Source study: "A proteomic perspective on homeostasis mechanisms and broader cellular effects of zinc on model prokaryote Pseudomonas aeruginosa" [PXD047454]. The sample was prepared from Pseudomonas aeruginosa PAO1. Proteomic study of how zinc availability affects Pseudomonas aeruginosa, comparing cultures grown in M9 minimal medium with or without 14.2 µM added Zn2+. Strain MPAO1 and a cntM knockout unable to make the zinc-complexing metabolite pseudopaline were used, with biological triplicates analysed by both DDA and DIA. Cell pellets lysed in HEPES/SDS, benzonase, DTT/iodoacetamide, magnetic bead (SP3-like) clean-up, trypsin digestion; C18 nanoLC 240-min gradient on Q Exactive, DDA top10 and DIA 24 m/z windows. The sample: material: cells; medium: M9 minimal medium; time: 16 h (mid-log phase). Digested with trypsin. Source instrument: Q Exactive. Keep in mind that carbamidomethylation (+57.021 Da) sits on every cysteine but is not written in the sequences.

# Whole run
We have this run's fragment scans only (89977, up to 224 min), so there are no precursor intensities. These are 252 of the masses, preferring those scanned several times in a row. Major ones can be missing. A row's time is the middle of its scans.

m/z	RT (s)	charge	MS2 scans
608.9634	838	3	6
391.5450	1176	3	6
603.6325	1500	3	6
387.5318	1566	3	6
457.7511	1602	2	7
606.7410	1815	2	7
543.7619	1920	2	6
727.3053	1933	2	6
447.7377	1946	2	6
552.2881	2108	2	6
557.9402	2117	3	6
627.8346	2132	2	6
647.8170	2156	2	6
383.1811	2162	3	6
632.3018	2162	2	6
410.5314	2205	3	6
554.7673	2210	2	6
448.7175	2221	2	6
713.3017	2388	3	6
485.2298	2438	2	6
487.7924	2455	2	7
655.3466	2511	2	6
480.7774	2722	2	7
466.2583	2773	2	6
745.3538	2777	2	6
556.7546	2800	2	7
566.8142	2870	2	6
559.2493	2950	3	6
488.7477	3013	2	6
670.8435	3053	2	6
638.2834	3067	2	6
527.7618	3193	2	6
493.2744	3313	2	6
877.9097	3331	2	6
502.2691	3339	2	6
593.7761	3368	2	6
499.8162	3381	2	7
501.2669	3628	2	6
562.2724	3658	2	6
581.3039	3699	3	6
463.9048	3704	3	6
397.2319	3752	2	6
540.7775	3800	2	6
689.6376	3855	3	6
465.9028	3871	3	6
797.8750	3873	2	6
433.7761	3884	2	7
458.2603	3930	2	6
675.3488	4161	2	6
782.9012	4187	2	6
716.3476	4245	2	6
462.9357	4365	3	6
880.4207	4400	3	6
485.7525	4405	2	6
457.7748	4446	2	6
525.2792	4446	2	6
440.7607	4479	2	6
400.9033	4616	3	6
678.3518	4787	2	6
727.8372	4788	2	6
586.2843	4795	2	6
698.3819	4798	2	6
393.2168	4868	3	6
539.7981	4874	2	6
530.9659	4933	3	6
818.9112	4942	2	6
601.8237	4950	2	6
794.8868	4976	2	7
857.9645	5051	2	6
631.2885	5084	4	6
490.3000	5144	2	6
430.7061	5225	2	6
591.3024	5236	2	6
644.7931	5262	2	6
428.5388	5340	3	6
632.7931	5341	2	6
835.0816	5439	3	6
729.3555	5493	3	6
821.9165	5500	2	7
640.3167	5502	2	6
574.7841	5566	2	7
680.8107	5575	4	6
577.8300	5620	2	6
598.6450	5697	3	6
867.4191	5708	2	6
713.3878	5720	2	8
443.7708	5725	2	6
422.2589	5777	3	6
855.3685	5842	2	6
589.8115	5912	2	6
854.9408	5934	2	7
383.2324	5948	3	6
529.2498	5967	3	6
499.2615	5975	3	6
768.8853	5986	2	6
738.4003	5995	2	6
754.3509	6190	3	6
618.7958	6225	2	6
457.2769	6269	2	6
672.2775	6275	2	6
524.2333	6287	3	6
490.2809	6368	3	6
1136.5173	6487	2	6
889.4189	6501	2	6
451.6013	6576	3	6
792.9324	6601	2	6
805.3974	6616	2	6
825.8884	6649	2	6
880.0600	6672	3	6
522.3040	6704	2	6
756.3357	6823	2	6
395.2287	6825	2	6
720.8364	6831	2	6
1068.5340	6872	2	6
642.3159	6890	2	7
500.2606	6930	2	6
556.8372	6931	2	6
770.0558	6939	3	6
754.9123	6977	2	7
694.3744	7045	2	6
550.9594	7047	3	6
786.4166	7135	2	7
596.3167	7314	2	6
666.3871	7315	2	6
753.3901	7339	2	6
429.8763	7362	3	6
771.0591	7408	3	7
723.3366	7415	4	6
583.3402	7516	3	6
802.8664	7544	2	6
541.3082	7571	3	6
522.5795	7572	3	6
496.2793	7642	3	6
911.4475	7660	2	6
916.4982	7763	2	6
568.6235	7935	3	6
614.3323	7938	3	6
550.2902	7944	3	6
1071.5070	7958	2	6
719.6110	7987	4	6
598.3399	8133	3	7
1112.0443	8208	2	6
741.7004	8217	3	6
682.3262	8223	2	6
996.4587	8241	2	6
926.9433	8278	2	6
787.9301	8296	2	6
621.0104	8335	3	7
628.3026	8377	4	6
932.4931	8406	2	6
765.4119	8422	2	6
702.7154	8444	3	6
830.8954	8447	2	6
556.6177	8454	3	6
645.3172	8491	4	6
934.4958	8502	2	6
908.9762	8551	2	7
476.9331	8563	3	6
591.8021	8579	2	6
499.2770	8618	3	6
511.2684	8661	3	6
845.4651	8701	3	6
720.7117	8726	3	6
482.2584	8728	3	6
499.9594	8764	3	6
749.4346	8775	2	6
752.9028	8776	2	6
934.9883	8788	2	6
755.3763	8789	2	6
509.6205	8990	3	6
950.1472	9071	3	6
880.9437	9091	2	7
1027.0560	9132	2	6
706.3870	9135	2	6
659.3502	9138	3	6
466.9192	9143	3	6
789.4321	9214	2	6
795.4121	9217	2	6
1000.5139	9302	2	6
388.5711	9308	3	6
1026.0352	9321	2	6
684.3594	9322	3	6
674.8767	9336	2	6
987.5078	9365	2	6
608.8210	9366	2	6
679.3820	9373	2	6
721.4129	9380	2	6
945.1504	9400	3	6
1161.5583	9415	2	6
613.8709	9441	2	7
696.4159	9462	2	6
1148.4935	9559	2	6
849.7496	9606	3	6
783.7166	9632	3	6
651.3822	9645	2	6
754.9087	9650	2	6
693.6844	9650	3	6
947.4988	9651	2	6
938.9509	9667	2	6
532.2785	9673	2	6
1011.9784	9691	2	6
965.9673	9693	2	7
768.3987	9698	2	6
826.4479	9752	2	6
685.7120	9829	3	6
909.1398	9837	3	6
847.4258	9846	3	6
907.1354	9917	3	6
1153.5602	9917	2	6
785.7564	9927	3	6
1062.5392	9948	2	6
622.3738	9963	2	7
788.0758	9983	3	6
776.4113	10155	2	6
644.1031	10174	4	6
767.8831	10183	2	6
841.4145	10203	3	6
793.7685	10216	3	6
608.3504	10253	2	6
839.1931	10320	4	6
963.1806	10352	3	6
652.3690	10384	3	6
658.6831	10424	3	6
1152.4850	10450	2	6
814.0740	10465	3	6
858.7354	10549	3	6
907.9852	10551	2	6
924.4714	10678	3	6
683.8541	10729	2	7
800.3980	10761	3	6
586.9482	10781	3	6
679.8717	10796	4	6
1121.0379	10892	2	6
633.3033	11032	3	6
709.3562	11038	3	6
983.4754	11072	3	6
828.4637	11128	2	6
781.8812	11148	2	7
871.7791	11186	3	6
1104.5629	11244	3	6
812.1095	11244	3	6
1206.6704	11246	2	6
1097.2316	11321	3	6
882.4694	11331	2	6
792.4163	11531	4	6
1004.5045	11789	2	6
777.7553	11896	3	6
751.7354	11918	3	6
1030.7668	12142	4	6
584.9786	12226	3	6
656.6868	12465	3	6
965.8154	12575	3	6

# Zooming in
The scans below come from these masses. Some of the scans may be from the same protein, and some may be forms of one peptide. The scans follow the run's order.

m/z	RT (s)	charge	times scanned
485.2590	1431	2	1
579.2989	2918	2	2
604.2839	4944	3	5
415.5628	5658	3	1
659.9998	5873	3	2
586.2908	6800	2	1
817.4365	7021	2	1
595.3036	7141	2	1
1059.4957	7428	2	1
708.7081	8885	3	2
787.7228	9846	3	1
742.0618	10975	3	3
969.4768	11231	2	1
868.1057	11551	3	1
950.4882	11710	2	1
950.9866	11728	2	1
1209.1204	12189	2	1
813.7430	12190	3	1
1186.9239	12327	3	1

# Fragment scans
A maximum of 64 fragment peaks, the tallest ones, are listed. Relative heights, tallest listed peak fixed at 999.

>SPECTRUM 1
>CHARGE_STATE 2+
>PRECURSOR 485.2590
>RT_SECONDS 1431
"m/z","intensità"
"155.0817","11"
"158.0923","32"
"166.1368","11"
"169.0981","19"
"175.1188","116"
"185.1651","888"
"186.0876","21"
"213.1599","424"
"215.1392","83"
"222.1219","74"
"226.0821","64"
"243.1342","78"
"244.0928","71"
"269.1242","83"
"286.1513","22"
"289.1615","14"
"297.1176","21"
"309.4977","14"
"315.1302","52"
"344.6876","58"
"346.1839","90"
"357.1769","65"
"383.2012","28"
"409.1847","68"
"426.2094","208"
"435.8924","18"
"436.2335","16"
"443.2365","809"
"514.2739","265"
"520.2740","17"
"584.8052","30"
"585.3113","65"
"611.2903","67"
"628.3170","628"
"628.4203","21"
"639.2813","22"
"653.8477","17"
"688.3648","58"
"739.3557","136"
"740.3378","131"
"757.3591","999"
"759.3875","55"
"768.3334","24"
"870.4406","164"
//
Best match: VLENAPGNR
Probability correct: 0.99
Protein: Tetratricopeptide repeat protein (PA1069, Q9I4Q5)
Matched peaks: 155.08 PG internal, 158.09 y1-17, 169.10 AP internal, 175.12 y1, 185.17 a2, 186.09 NA internal, 213.16 b2, 215.14 LE-28 internal, 222.12 y4^2+, 226.08 EN-18 internal, 243.13 LE internal, 244.09 EN internal, 269.12 PGN internal, 289.16 y2, 297.12 ENA-18 internal, 315.13 ENA internal, 346.18 y3, 357.18 LEN internal, 426.21 y4-17, 443.24 y4, 514.27 y5, 611.29 y6-17, 628.32 y6, 739.36 y7-18, 740.34 y7-17, 757.36 y7, 870.44 y8

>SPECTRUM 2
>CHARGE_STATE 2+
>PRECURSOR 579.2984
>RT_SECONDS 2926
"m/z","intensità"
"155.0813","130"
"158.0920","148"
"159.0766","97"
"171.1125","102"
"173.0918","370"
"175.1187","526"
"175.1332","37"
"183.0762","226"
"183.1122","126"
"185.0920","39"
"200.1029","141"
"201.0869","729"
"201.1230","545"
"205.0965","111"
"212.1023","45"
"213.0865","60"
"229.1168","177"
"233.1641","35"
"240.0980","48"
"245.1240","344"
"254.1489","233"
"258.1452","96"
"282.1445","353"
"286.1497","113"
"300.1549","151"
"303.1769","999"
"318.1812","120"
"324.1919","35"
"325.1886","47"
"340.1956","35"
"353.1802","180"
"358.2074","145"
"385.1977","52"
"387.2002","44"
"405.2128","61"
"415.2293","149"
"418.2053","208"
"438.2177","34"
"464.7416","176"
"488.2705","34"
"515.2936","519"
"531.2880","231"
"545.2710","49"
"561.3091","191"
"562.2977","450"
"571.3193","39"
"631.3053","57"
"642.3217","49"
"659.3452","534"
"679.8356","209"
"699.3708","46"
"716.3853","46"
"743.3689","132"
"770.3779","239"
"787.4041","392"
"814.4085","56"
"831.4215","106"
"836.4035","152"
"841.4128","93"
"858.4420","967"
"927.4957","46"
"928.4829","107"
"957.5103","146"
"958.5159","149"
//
Best match: EAVAQQLDQR
Probability correct: 0.99
Protein: DUF4136 domain-containing protein (PA4793, Q9HV15)
Matched peaks: 158.09 y1-17, 171.11 AV internal, 173.09 a2, 175.12 y1, 183.08 b2-18, 200.10 AQ internal, 201.09 b2, 201.12 LD-28 internal, 229.12 LD internal, 282.14 b3-18, 286.15 y2-17, 300.15 b3, 303.18 y2, 353.18 b4-18, 385.20 y6-18^2+, 418.21 y3, 531.29 y4, 642.32 y5-17, 659.35 y5, 770.38 y6-17, 787.40 y6, 841.41 y7-17, 858.44 y7, 957.51 y8, 958.52 y8 isotope

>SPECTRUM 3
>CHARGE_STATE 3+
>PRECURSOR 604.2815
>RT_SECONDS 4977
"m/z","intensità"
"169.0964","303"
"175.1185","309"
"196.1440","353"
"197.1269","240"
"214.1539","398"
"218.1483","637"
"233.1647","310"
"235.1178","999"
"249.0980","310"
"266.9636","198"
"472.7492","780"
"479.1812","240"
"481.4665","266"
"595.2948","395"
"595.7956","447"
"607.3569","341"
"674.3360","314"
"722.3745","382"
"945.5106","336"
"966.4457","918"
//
Best match: unknown

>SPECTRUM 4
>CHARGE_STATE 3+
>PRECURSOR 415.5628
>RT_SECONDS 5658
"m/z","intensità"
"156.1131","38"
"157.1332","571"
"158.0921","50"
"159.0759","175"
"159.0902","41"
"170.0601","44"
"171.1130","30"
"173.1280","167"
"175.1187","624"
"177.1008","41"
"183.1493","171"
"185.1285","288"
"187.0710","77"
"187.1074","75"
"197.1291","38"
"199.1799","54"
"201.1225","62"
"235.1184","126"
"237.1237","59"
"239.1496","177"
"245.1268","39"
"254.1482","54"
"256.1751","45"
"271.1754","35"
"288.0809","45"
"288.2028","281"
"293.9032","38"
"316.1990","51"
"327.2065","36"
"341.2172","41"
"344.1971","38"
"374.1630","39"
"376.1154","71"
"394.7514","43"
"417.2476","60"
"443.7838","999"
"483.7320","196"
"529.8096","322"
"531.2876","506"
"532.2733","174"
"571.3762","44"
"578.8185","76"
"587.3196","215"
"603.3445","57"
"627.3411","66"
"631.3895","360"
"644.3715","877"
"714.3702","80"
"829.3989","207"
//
Best match: ADGDVRPFVLR
Probability correct: 0.99
Protein: Phytase-like domain-containing protein (PA4966, Q9HUJ9)
Matched peaks: 158.09 y1-17, 159.08 a2, 175.12 y1, 187.07 b2, 245.13 PF internal, 256.18 VR internal, 271.18 y2-17, 288.08 DGD internal, 288.20 y2, 316.20 y5^2+, 344.20 PFV internal, 443.78 y7^2+, 529.81 y9^2+, 587.32 y10^2+, 631.39 y5

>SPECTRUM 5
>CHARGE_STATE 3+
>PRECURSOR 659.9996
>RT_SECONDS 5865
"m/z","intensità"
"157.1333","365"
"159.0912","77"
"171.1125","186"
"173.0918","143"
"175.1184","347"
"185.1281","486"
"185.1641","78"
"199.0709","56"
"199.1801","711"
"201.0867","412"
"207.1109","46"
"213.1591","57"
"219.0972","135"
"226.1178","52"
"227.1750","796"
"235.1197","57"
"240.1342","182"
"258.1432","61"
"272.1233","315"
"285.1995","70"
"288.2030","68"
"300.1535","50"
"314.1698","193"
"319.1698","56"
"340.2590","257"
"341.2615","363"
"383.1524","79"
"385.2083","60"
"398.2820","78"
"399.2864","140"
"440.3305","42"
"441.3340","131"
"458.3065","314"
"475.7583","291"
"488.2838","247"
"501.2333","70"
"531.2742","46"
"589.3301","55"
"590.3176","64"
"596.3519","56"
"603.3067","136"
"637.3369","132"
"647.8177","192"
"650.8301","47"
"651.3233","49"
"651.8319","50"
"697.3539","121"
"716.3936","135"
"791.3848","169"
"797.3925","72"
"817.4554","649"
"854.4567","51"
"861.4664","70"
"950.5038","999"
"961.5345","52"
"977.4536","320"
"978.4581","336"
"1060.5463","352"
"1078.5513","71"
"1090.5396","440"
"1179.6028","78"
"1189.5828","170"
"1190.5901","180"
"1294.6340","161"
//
Best match: LAEAAEVDTQPHLDAIER
Probability correct: 0.99
Protein: Tetratricopeptide repeat protein (PA1069, Q9I4Q5)
Matched peaks: 157.13 a2, 175.12 y1, 185.13 b2, 272.12 AEA internal, 300.15 AEV internal, 314.17 b3, 385.21 b4, 475.76 y8^2+, 488.28 y4, 531.27 y9-17^2+, 590.32 y10^2+, 603.31 y5, 647.82 y11^2+, 697.35 y12^2+, 716.39 y6, 797.39 y14^2+, 950.50 y8, 1060.55 y9-18, 1078.55 y9, 1179.60 y10, 1294.63 y11
Apparently also in the isolation window: LILGESDEVVSR, 2+, precursor 658.86. Ions: 227.18 b2, 340.26 b3, 589.33 y5, 791.38 y7, 977.45 y9, 1090.54 y10

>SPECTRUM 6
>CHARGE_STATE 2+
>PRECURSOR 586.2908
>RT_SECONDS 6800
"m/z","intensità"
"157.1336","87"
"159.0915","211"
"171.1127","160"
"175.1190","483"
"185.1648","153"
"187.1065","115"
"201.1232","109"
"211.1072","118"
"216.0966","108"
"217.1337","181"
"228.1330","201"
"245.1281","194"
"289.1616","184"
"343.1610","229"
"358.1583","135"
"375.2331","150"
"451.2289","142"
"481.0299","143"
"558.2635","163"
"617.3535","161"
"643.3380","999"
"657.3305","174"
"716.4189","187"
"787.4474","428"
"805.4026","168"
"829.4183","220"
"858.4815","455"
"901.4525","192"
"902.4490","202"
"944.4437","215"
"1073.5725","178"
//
Best match: LNDWPELER
Probability correct: 0.99
Protein: Tetratricopeptide repeat protein (PA1069, Q9I4Q5)
Matched peaks: 159.09 imm(W), 175.12 y1, 211.11 b2-17, 228.13 b2, 343.16 b3, 643.34 y5, 829.42 y6, 944.44 y7

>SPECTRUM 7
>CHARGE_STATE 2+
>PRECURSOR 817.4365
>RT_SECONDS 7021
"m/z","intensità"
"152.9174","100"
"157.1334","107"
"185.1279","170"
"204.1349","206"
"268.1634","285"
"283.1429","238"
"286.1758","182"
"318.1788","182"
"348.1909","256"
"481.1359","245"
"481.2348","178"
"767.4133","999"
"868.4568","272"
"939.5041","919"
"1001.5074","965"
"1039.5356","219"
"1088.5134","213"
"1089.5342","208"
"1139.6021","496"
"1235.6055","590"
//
Best match: AIYFTVATPAQQAPR
Probability correct: 0.90
Protein: Tetratricopeptide repeat protein (PA1069, Q9I4Q5)
Matched peaks: 157.13 a2, 185.13 b2, 348.19 b3, 767.41 y7, 868.46 y8, 939.50 y9, 1139.60 y11

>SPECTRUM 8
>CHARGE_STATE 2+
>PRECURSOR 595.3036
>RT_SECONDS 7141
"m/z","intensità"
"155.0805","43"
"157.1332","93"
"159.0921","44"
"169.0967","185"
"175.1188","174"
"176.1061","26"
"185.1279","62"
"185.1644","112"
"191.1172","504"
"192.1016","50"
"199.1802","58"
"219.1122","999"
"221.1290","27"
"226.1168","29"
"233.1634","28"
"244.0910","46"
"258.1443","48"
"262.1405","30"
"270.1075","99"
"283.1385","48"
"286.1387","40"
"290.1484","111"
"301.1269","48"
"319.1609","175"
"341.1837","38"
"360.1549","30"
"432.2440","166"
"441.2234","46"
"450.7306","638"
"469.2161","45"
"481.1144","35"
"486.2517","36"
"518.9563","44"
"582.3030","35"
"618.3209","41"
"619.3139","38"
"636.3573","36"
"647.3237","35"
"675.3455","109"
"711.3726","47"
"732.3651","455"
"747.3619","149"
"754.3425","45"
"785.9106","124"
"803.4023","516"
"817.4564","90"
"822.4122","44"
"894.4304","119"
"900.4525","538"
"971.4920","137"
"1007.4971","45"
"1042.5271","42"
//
Best match: FAAPAGGWLGDK
Probability correct: 0.99
Protein: Phytase-like domain-containing protein (PA4966, Q9HUJ9)
Matched peaks: 159.09 imm(W), 169.10 AP internal, 191.12 a2, 219.11 b2, 226.12 PAG internal, 262.14 y2, 283.14 PAGG internal, 286.14 LGD internal, 290.15 b3, 301.13 GGW internal, 319.16 y3, 432.24 y4, 450.73 y9^2+, 469.22 PAGGW internal, 486.25 y10^2+, 582.30 PAGGWL internal, 618.32 y5, 675.35 y6, 732.37 y7, 803.40 y8, 900.45 y9, 971.49 y10, 1042.53 y11

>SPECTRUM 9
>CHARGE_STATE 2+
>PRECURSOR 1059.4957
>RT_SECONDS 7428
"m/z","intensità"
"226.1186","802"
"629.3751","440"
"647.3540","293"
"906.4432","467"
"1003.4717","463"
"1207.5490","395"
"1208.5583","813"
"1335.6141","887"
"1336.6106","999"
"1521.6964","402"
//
Best match: LEEPQSVQWDQMTAASAAR
Probability correct: 0.90
Protein: Tetratricopeptide repeat protein (PA1069, Q9I4Q5)
Matched peaks: 226.12 PQ internal, 647.35 y7, 906.44 y9, 1003.47 y10-18, 1207.55 y11, 1335.61 y12, 1336.61 y12 isotope, 1521.70 y14

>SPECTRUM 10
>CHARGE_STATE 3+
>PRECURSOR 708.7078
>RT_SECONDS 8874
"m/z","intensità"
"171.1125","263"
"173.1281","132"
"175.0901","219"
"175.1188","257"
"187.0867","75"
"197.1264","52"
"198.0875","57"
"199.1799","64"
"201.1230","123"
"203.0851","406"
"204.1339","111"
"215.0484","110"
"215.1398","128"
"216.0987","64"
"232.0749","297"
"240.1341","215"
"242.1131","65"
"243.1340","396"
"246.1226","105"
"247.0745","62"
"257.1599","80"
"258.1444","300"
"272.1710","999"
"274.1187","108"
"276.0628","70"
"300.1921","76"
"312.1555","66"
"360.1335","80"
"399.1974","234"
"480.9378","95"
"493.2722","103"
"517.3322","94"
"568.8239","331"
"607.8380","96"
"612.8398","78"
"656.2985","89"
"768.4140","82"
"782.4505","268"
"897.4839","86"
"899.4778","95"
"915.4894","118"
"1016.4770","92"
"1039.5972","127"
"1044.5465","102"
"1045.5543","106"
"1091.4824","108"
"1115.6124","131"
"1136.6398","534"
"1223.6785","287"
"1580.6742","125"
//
Best match: ACQSVLEISPGSLGAHSLLGK
Probability correct: 0.45
Lower-ranked matches: ACQSVLELSPGSLGAHSLLGK [0.45]
These differ only by I and L, which have the same mass.
Protein: Tetratricopeptide repeat protein (PA1069, Q9I4Q5)
Matched peaks, taking the likeliest candidate: 204.13 y2, 232.07 b2, 240.13 GSL-18 internal, 242.11 SPG internal, 258.14 GSL internal, 300.19 y3-17, 360.13 b3, 517.33 y5, 568.82 y12^2+, 782.45 y8, 1039.60 y11, 1136.64 y12, 1223.68 y13

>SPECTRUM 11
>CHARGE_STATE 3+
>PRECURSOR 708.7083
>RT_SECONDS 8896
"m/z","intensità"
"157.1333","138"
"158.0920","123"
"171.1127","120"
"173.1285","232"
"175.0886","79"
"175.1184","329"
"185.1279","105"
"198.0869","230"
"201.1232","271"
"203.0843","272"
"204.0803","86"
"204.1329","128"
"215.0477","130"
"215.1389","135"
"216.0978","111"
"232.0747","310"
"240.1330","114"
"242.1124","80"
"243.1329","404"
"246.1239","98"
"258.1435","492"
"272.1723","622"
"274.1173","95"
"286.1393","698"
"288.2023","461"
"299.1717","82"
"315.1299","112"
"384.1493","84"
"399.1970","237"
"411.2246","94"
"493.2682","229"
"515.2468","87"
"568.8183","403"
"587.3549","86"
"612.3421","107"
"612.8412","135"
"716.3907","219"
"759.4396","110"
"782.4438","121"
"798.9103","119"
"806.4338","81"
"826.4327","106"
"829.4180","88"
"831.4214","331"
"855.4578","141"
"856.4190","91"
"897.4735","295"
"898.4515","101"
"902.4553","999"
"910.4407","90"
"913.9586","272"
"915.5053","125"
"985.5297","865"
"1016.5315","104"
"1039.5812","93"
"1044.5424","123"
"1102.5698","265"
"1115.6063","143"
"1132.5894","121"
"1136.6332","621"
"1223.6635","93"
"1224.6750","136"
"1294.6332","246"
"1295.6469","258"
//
Best match: ACQSVLEISPGSLGAHSLLGK
Probability correct: 0.45
Lower-ranked matches: ACQSVLELSPGSLGAHSLLGK [0.45]
These differ only by I and L, which have the same mass.
Protein: Tetratricopeptide repeat protein (PA1069, Q9I4Q5)
Matched peaks, taking the likeliest candidate: 204.08 a2, 204.13 y2, 232.07 b2, 568.82 y12^2+, 612.34 y13^2+, 612.84 y13^2+ isotope, 782.44 y8, 1039.58 y11, 1136.63 y12, 1223.66 y13, 1224.68 y13 isotope
Apparently also in the isolation window: GLSLFANLTVHDK, 2+, precursor 707.89. Ions: 171.11 b2, 258.14 b3, 399.20 y3, 826.43 y7, 897.47 y8, 1044.54 y9

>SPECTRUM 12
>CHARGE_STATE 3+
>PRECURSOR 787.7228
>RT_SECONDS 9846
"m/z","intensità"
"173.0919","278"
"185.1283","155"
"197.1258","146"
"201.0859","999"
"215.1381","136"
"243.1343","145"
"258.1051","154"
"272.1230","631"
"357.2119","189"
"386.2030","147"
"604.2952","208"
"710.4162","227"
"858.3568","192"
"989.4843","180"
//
Best match: AEALLDDGRGEDALAFLAEQEK
Probability correct: 0.60
Protein: Tetratricopeptide repeat protein (PA1069, Q9I4Q5), if the peptide is right
Matched peaks: 173.09 a2, 185.13 AL internal, 201.09 b2, 272.12 b3, 386.20 y3-18, 604.30 y5

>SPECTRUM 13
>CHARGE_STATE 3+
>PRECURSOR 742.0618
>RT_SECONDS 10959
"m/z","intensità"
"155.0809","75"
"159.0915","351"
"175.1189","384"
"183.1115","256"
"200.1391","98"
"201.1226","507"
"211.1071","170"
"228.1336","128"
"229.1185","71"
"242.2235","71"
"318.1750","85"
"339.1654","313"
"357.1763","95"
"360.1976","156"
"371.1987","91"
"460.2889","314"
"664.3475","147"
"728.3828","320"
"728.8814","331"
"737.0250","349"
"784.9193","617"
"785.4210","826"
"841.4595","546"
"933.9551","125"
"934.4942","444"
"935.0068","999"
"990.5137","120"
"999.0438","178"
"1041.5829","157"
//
Best match: EVQWLLQALAERPDDTALR
Probability correct: 0.90
Protein: Tetratricopeptide repeat protein (PA1069, Q9I4Q5)
Matched peaks: 159.09 imm(W), 175.12 y1, 200.14 VQ-28 internal, 201.12 a2, 211.11 b2-18, 228.13 VQ internal, 229.12 b2, 339.17 b3-18, 357.18 b3, 460.29 y4, 664.35 y12^2+, 728.38 y13^2+, 728.88 y13^2+ isotope, 784.92 y14^2+, 785.42 y14^2+ isotope, 841.46 y15^2+, 934.49 y16^2+

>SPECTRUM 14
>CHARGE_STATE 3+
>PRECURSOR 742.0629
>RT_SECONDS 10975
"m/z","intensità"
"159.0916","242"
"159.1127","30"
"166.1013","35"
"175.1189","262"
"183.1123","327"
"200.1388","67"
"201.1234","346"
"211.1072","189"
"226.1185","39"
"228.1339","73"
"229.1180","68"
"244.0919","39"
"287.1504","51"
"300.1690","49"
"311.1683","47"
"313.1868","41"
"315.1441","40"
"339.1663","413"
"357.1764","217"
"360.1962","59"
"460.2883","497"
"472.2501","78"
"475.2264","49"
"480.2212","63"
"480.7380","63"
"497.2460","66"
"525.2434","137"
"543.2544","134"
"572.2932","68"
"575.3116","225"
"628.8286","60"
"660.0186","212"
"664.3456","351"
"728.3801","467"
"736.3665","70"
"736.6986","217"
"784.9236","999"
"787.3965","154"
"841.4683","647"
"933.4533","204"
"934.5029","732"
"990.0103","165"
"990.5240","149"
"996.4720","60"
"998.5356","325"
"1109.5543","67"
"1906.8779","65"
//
Same precursor as scan 13 and at about the same time. Recurring here: scan 13's b3, y1, y4, y12^2+, y13^2+, y14^2+, y15^2+ and y16^2+.
Best match: EVQWLLQALAERPDDTALR
Probability correct: 0.99
Protein: Tetratricopeptide repeat protein (PA1069, Q9I4Q5)
Matched peaks: 159.09 imm(W), 175.12 y1, 200.14 VQ-28 internal, 201.12 a2, 211.11 b2-18, 228.13 VQ internal, 229.12 b2, 287.15 QW-28 internal, 300.17 WL internal, 313.19 LQA internal, 315.14 QW internal, 339.17 b3-18, 357.18 b3, 460.29 y4, 472.25 y8^2+, 525.24 b4-18, 543.25 b4, 572.29 y10^2+, 575.31 y5, 628.83 y11^2+, 664.35 y12^2+, 728.38 y13^2+, 784.92 y14^2+, 787.40 y7, 841.47 y15^2+, 934.50 y16^2+, 990.01 y17-17^2+, 998.54 y17^2+

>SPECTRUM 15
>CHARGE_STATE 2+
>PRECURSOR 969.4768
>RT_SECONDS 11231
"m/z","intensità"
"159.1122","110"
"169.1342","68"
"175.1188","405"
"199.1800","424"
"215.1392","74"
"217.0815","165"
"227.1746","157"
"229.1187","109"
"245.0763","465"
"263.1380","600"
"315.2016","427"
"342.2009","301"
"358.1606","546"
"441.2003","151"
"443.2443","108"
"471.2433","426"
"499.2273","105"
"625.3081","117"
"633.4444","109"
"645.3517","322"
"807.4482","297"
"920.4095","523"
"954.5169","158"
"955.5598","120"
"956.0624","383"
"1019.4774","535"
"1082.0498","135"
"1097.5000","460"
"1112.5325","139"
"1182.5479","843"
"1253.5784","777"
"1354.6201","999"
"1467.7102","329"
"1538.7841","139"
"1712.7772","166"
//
Best match: LIDELTAYVCDLEVER
Probability correct: 0.99
Protein: Tetratricopeptide repeat protein (PA1069, Q9I4Q5)
Matched peaks: 175.12 y1, 199.18 a2, 215.14 LT internal, 217.08 DE-28 internal, 227.17 b2, 229.12 ID internal, 245.08 DE internal, 263.14 YV internal, 342.20 b3, 358.16 IDE internal, 471.24 b4, 645.35 y5, 920.41 y7, 1019.48 y8, 1182.55 y9, 1253.58 y10, 1354.62 y11, 1467.71 y12

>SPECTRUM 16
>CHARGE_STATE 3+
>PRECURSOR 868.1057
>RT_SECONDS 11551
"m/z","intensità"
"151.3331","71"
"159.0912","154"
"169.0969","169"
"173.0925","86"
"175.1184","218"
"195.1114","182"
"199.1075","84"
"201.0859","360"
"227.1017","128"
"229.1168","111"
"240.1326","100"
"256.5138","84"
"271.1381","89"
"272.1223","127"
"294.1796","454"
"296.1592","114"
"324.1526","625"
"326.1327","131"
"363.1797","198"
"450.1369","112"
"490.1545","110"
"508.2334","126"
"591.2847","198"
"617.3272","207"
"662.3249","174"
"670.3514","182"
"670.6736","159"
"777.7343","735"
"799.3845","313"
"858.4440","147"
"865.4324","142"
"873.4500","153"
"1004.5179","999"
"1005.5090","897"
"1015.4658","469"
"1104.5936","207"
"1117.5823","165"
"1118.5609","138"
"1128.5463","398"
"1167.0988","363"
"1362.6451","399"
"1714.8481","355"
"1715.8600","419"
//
Best match: AEAPPEPPVPAALSFISEHAVEGMR
Probability correct: 0.99
Protein: Phytase-like domain-containing protein (PA4966, Q9HUJ9)
Matched peaks: 169.10 AP internal, 173.09 a2, 175.12 y1, 195.11 PP internal, 199.11 PE-28 internal, 201.09 b2, 227.10 PE internal, 229.12 VE internal, 240.13 PAA internal, 272.12 b3, 294.18 PPV internal, 324.15 PPE internal, 363.18 y3, 508.23 y9^2+, 591.28 y5, 617.33 PPEPPV internal, 662.32 y6, 777.73 y22^3+, 799.38 y7, 1004.52 y19^2+, 1015.47 y9, 1128.55 y10, 1362.65 y12, 1714.85 y16, 1715.86 y16 isotope

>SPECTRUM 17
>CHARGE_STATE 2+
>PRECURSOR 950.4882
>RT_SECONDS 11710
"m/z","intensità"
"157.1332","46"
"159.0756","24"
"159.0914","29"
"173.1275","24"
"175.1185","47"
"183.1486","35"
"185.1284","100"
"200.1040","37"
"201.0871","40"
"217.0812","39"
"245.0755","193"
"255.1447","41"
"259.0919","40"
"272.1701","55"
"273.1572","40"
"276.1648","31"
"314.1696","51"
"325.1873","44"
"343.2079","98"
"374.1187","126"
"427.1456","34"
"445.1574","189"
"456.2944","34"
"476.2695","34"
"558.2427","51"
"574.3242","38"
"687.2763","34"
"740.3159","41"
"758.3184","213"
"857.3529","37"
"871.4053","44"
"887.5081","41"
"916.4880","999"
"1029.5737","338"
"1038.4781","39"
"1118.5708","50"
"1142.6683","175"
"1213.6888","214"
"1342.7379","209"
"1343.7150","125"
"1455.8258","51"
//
Best match: DEEALEALLPFSEIAPR
Probability correct: 0.99
Protein: Tetratricopeptide repeat protein (PA1069, Q9I4Q5)
Matched peaks: 157.13 AL-28 internal, 175.12 y1, 185.13 AL internal, 201.09 EA internal, 217.08 a2, 245.08 b2, 255.14 y2-17, 259.09 EE internal, 272.17 y2, 314.17 EAL internal, 343.21 y3, 374.12 b3, 427.15 b4-18, 445.16 b4, 456.29 y4, 558.24 b5, 687.28 b6, 740.32 b7-18, 758.32 b7, 871.41 b8, 916.49 y8, 1029.57 y9, 1142.67 y10, 1213.69 y11, 1342.74 y12, 1455.83 y13

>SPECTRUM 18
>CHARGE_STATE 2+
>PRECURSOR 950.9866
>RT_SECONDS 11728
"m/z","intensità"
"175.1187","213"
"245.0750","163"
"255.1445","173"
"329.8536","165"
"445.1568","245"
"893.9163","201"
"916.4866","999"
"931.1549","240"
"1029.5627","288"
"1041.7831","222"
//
Best match: DEEALEALLPFSEIAPR via the M+1 peak
Probability correct: 0.90
Protein: Tetratricopeptide repeat protein (PA1069, Q9I4Q5)
Matched peaks: 175.12 y1, 245.08 b2, 255.14 y2-17, 445.16 b4, 916.49 y8, 1029.56 y9

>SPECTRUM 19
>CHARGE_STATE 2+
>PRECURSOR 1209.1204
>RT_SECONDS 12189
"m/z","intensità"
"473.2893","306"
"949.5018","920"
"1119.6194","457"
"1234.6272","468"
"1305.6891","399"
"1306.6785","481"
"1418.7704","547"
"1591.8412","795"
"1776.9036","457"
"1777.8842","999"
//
Best match: VGNQLEGETALADAVSLFELANR
Probability correct: 0.90
Protein: Tetratricopeptide repeat protein (PA1069, Q9I4Q5)
Matched peaks: 473.29 y4, 949.50 y8, 1119.62 y10, 1234.63 y11, 1305.69 y12, 1418.77 y13, 1776.90 y17

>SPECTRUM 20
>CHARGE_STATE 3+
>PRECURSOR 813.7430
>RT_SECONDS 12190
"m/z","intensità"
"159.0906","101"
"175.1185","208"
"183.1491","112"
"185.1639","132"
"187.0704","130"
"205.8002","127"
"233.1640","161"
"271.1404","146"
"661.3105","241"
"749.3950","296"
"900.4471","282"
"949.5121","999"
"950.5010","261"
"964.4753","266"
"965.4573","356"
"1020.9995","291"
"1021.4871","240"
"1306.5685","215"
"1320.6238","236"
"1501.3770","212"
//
Best match: VGNQLEGETALADAVSLFELANR, carrying a sodium ion in place of a proton (+21.982 Da) at an undetermined site
Probability correct: 0.40
Protein: Tetratricopeptide repeat protein (PA1069, Q9I4Q5), if the peptide is right
Matched peaks: 175.12 y1, 187.07 GE internal, 271.14 b3, 749.40 y6, 949.51 y8, 964.48 y18^2+

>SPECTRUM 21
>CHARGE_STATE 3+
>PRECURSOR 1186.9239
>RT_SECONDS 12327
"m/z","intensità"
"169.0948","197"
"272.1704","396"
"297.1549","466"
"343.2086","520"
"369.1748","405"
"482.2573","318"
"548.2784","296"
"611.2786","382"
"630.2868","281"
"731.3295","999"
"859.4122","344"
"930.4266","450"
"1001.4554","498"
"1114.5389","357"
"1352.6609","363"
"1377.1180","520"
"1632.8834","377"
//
Best match: EEIDAAPQQQELPVPAAELLDWLAAQGSEDAPR via the M+1 peak
Probability correct: 0.55
Protein: Tetratricopeptide repeat protein (PA1069, Q9I4Q5), if the peptide is right
Matched peaks: 169.09 AP internal, 272.17 y2, 297.15 APQ internal, 343.21 y3, 369.17 PAAE internal, 482.26 PAAEL internal, 611.28 b6-18, 731.33 y7, 930.43 y9, 1001.46 y10, 1114.54 y11, 1352.66 y25^2+

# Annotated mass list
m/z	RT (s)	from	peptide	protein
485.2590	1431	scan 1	VLENAPGNR	Tetratricopeptide repeat protein (Q9I4Q5)
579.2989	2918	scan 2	EAVAQQLDQR	DUF4136 domain-containing protein (Q9HV15)
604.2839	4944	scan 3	unassigned	-
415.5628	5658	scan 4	ADGDVRPFVLR	Phytase-like domain-containing protein (Q9HUJ9)
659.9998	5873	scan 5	LAEAAEVDTQPHLDAIER	Tetratricopeptide repeat protein (Q9I4Q5)
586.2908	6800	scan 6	LNDWPELER	Tetratricopeptide repeat protein (Q9I4Q5)
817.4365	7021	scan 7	AIYFTVATPAQQAPR	Tetratricopeptide repeat protein (Q9I4Q5)
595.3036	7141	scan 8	FAAPAGGWLGDK	Phytase-like domain-containing protein (Q9HUJ9)
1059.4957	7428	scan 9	LEEPQSVQWDQMTAASAAR	Tetratricopeptide repeat protein (Q9I4Q5)
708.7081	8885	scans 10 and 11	ACQSVLEISPGSLGAHSLLGK (I or L uncertain)	Tetratricopeptide repeat protein (Q9I4Q5)
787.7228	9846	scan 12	AEALLDDGRGEDALAFLAEQEK (uncertain)	Tetratricopeptide repeat protein (Q9I4Q5), if the peptide is right
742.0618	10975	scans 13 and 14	EVQWLLQALAERPDDTALR	Tetratricopeptide repeat protein (Q9I4Q5)
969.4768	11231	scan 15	LIDELTAYVCDLEVER	Tetratricopeptide repeat protein (Q9I4Q5)
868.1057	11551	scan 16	AEAPPEPPVPAALSFISEHAVEGMR	Phytase-like domain-containing protein (Q9HUJ9)
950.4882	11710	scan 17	DEEALEALLPFSEIAPR	Tetratricopeptide repeat protein (Q9I4Q5)
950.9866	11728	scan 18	DEEALEALLPFSEIAPR via the M+1 peak	Tetratricopeptide repeat protein (Q9I4Q5)
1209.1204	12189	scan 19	VGNQLEGETALADAVSLFELANR	Tetratricopeptide repeat protein (Q9I4Q5)
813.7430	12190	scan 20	VGNQLEGETALADAVSLFELANR + a sodium ion in place of a proton (+21.982 Da) (site open) (only a guess)	Tetratricopeptide repeat protein (Q9I4Q5), if the peptide is right
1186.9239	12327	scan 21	EEIDAAPQQQELPVPAAELLDWLAAQGSEDAPR via the M+1 peak (uncertain)	Tetratricopeptide repeat protein (Q9I4Q5), if the peptide is right

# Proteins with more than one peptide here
- Scans 1, 5, 6, 7, 9, 10, 11, 13, 14, 15, 17, 18 and 19: 10 peptides of Tetratricopeptide repeat protein (PA1069, Q9I4Q5). These scans cover residues 25-40, 73-95, 241-257, 387-405, 482-511, 533-551, 606-614, 708-722 and 744-761 of its 764 residues. Scans 12, 20 and 21 may belong here too.
- Scans 4, 8 and 16: 3 peptides of Phytase-like domain-containing protein (PA4966, Q9HUJ9). These scans cover residues 18-42 and 315-337 of its 337 residues.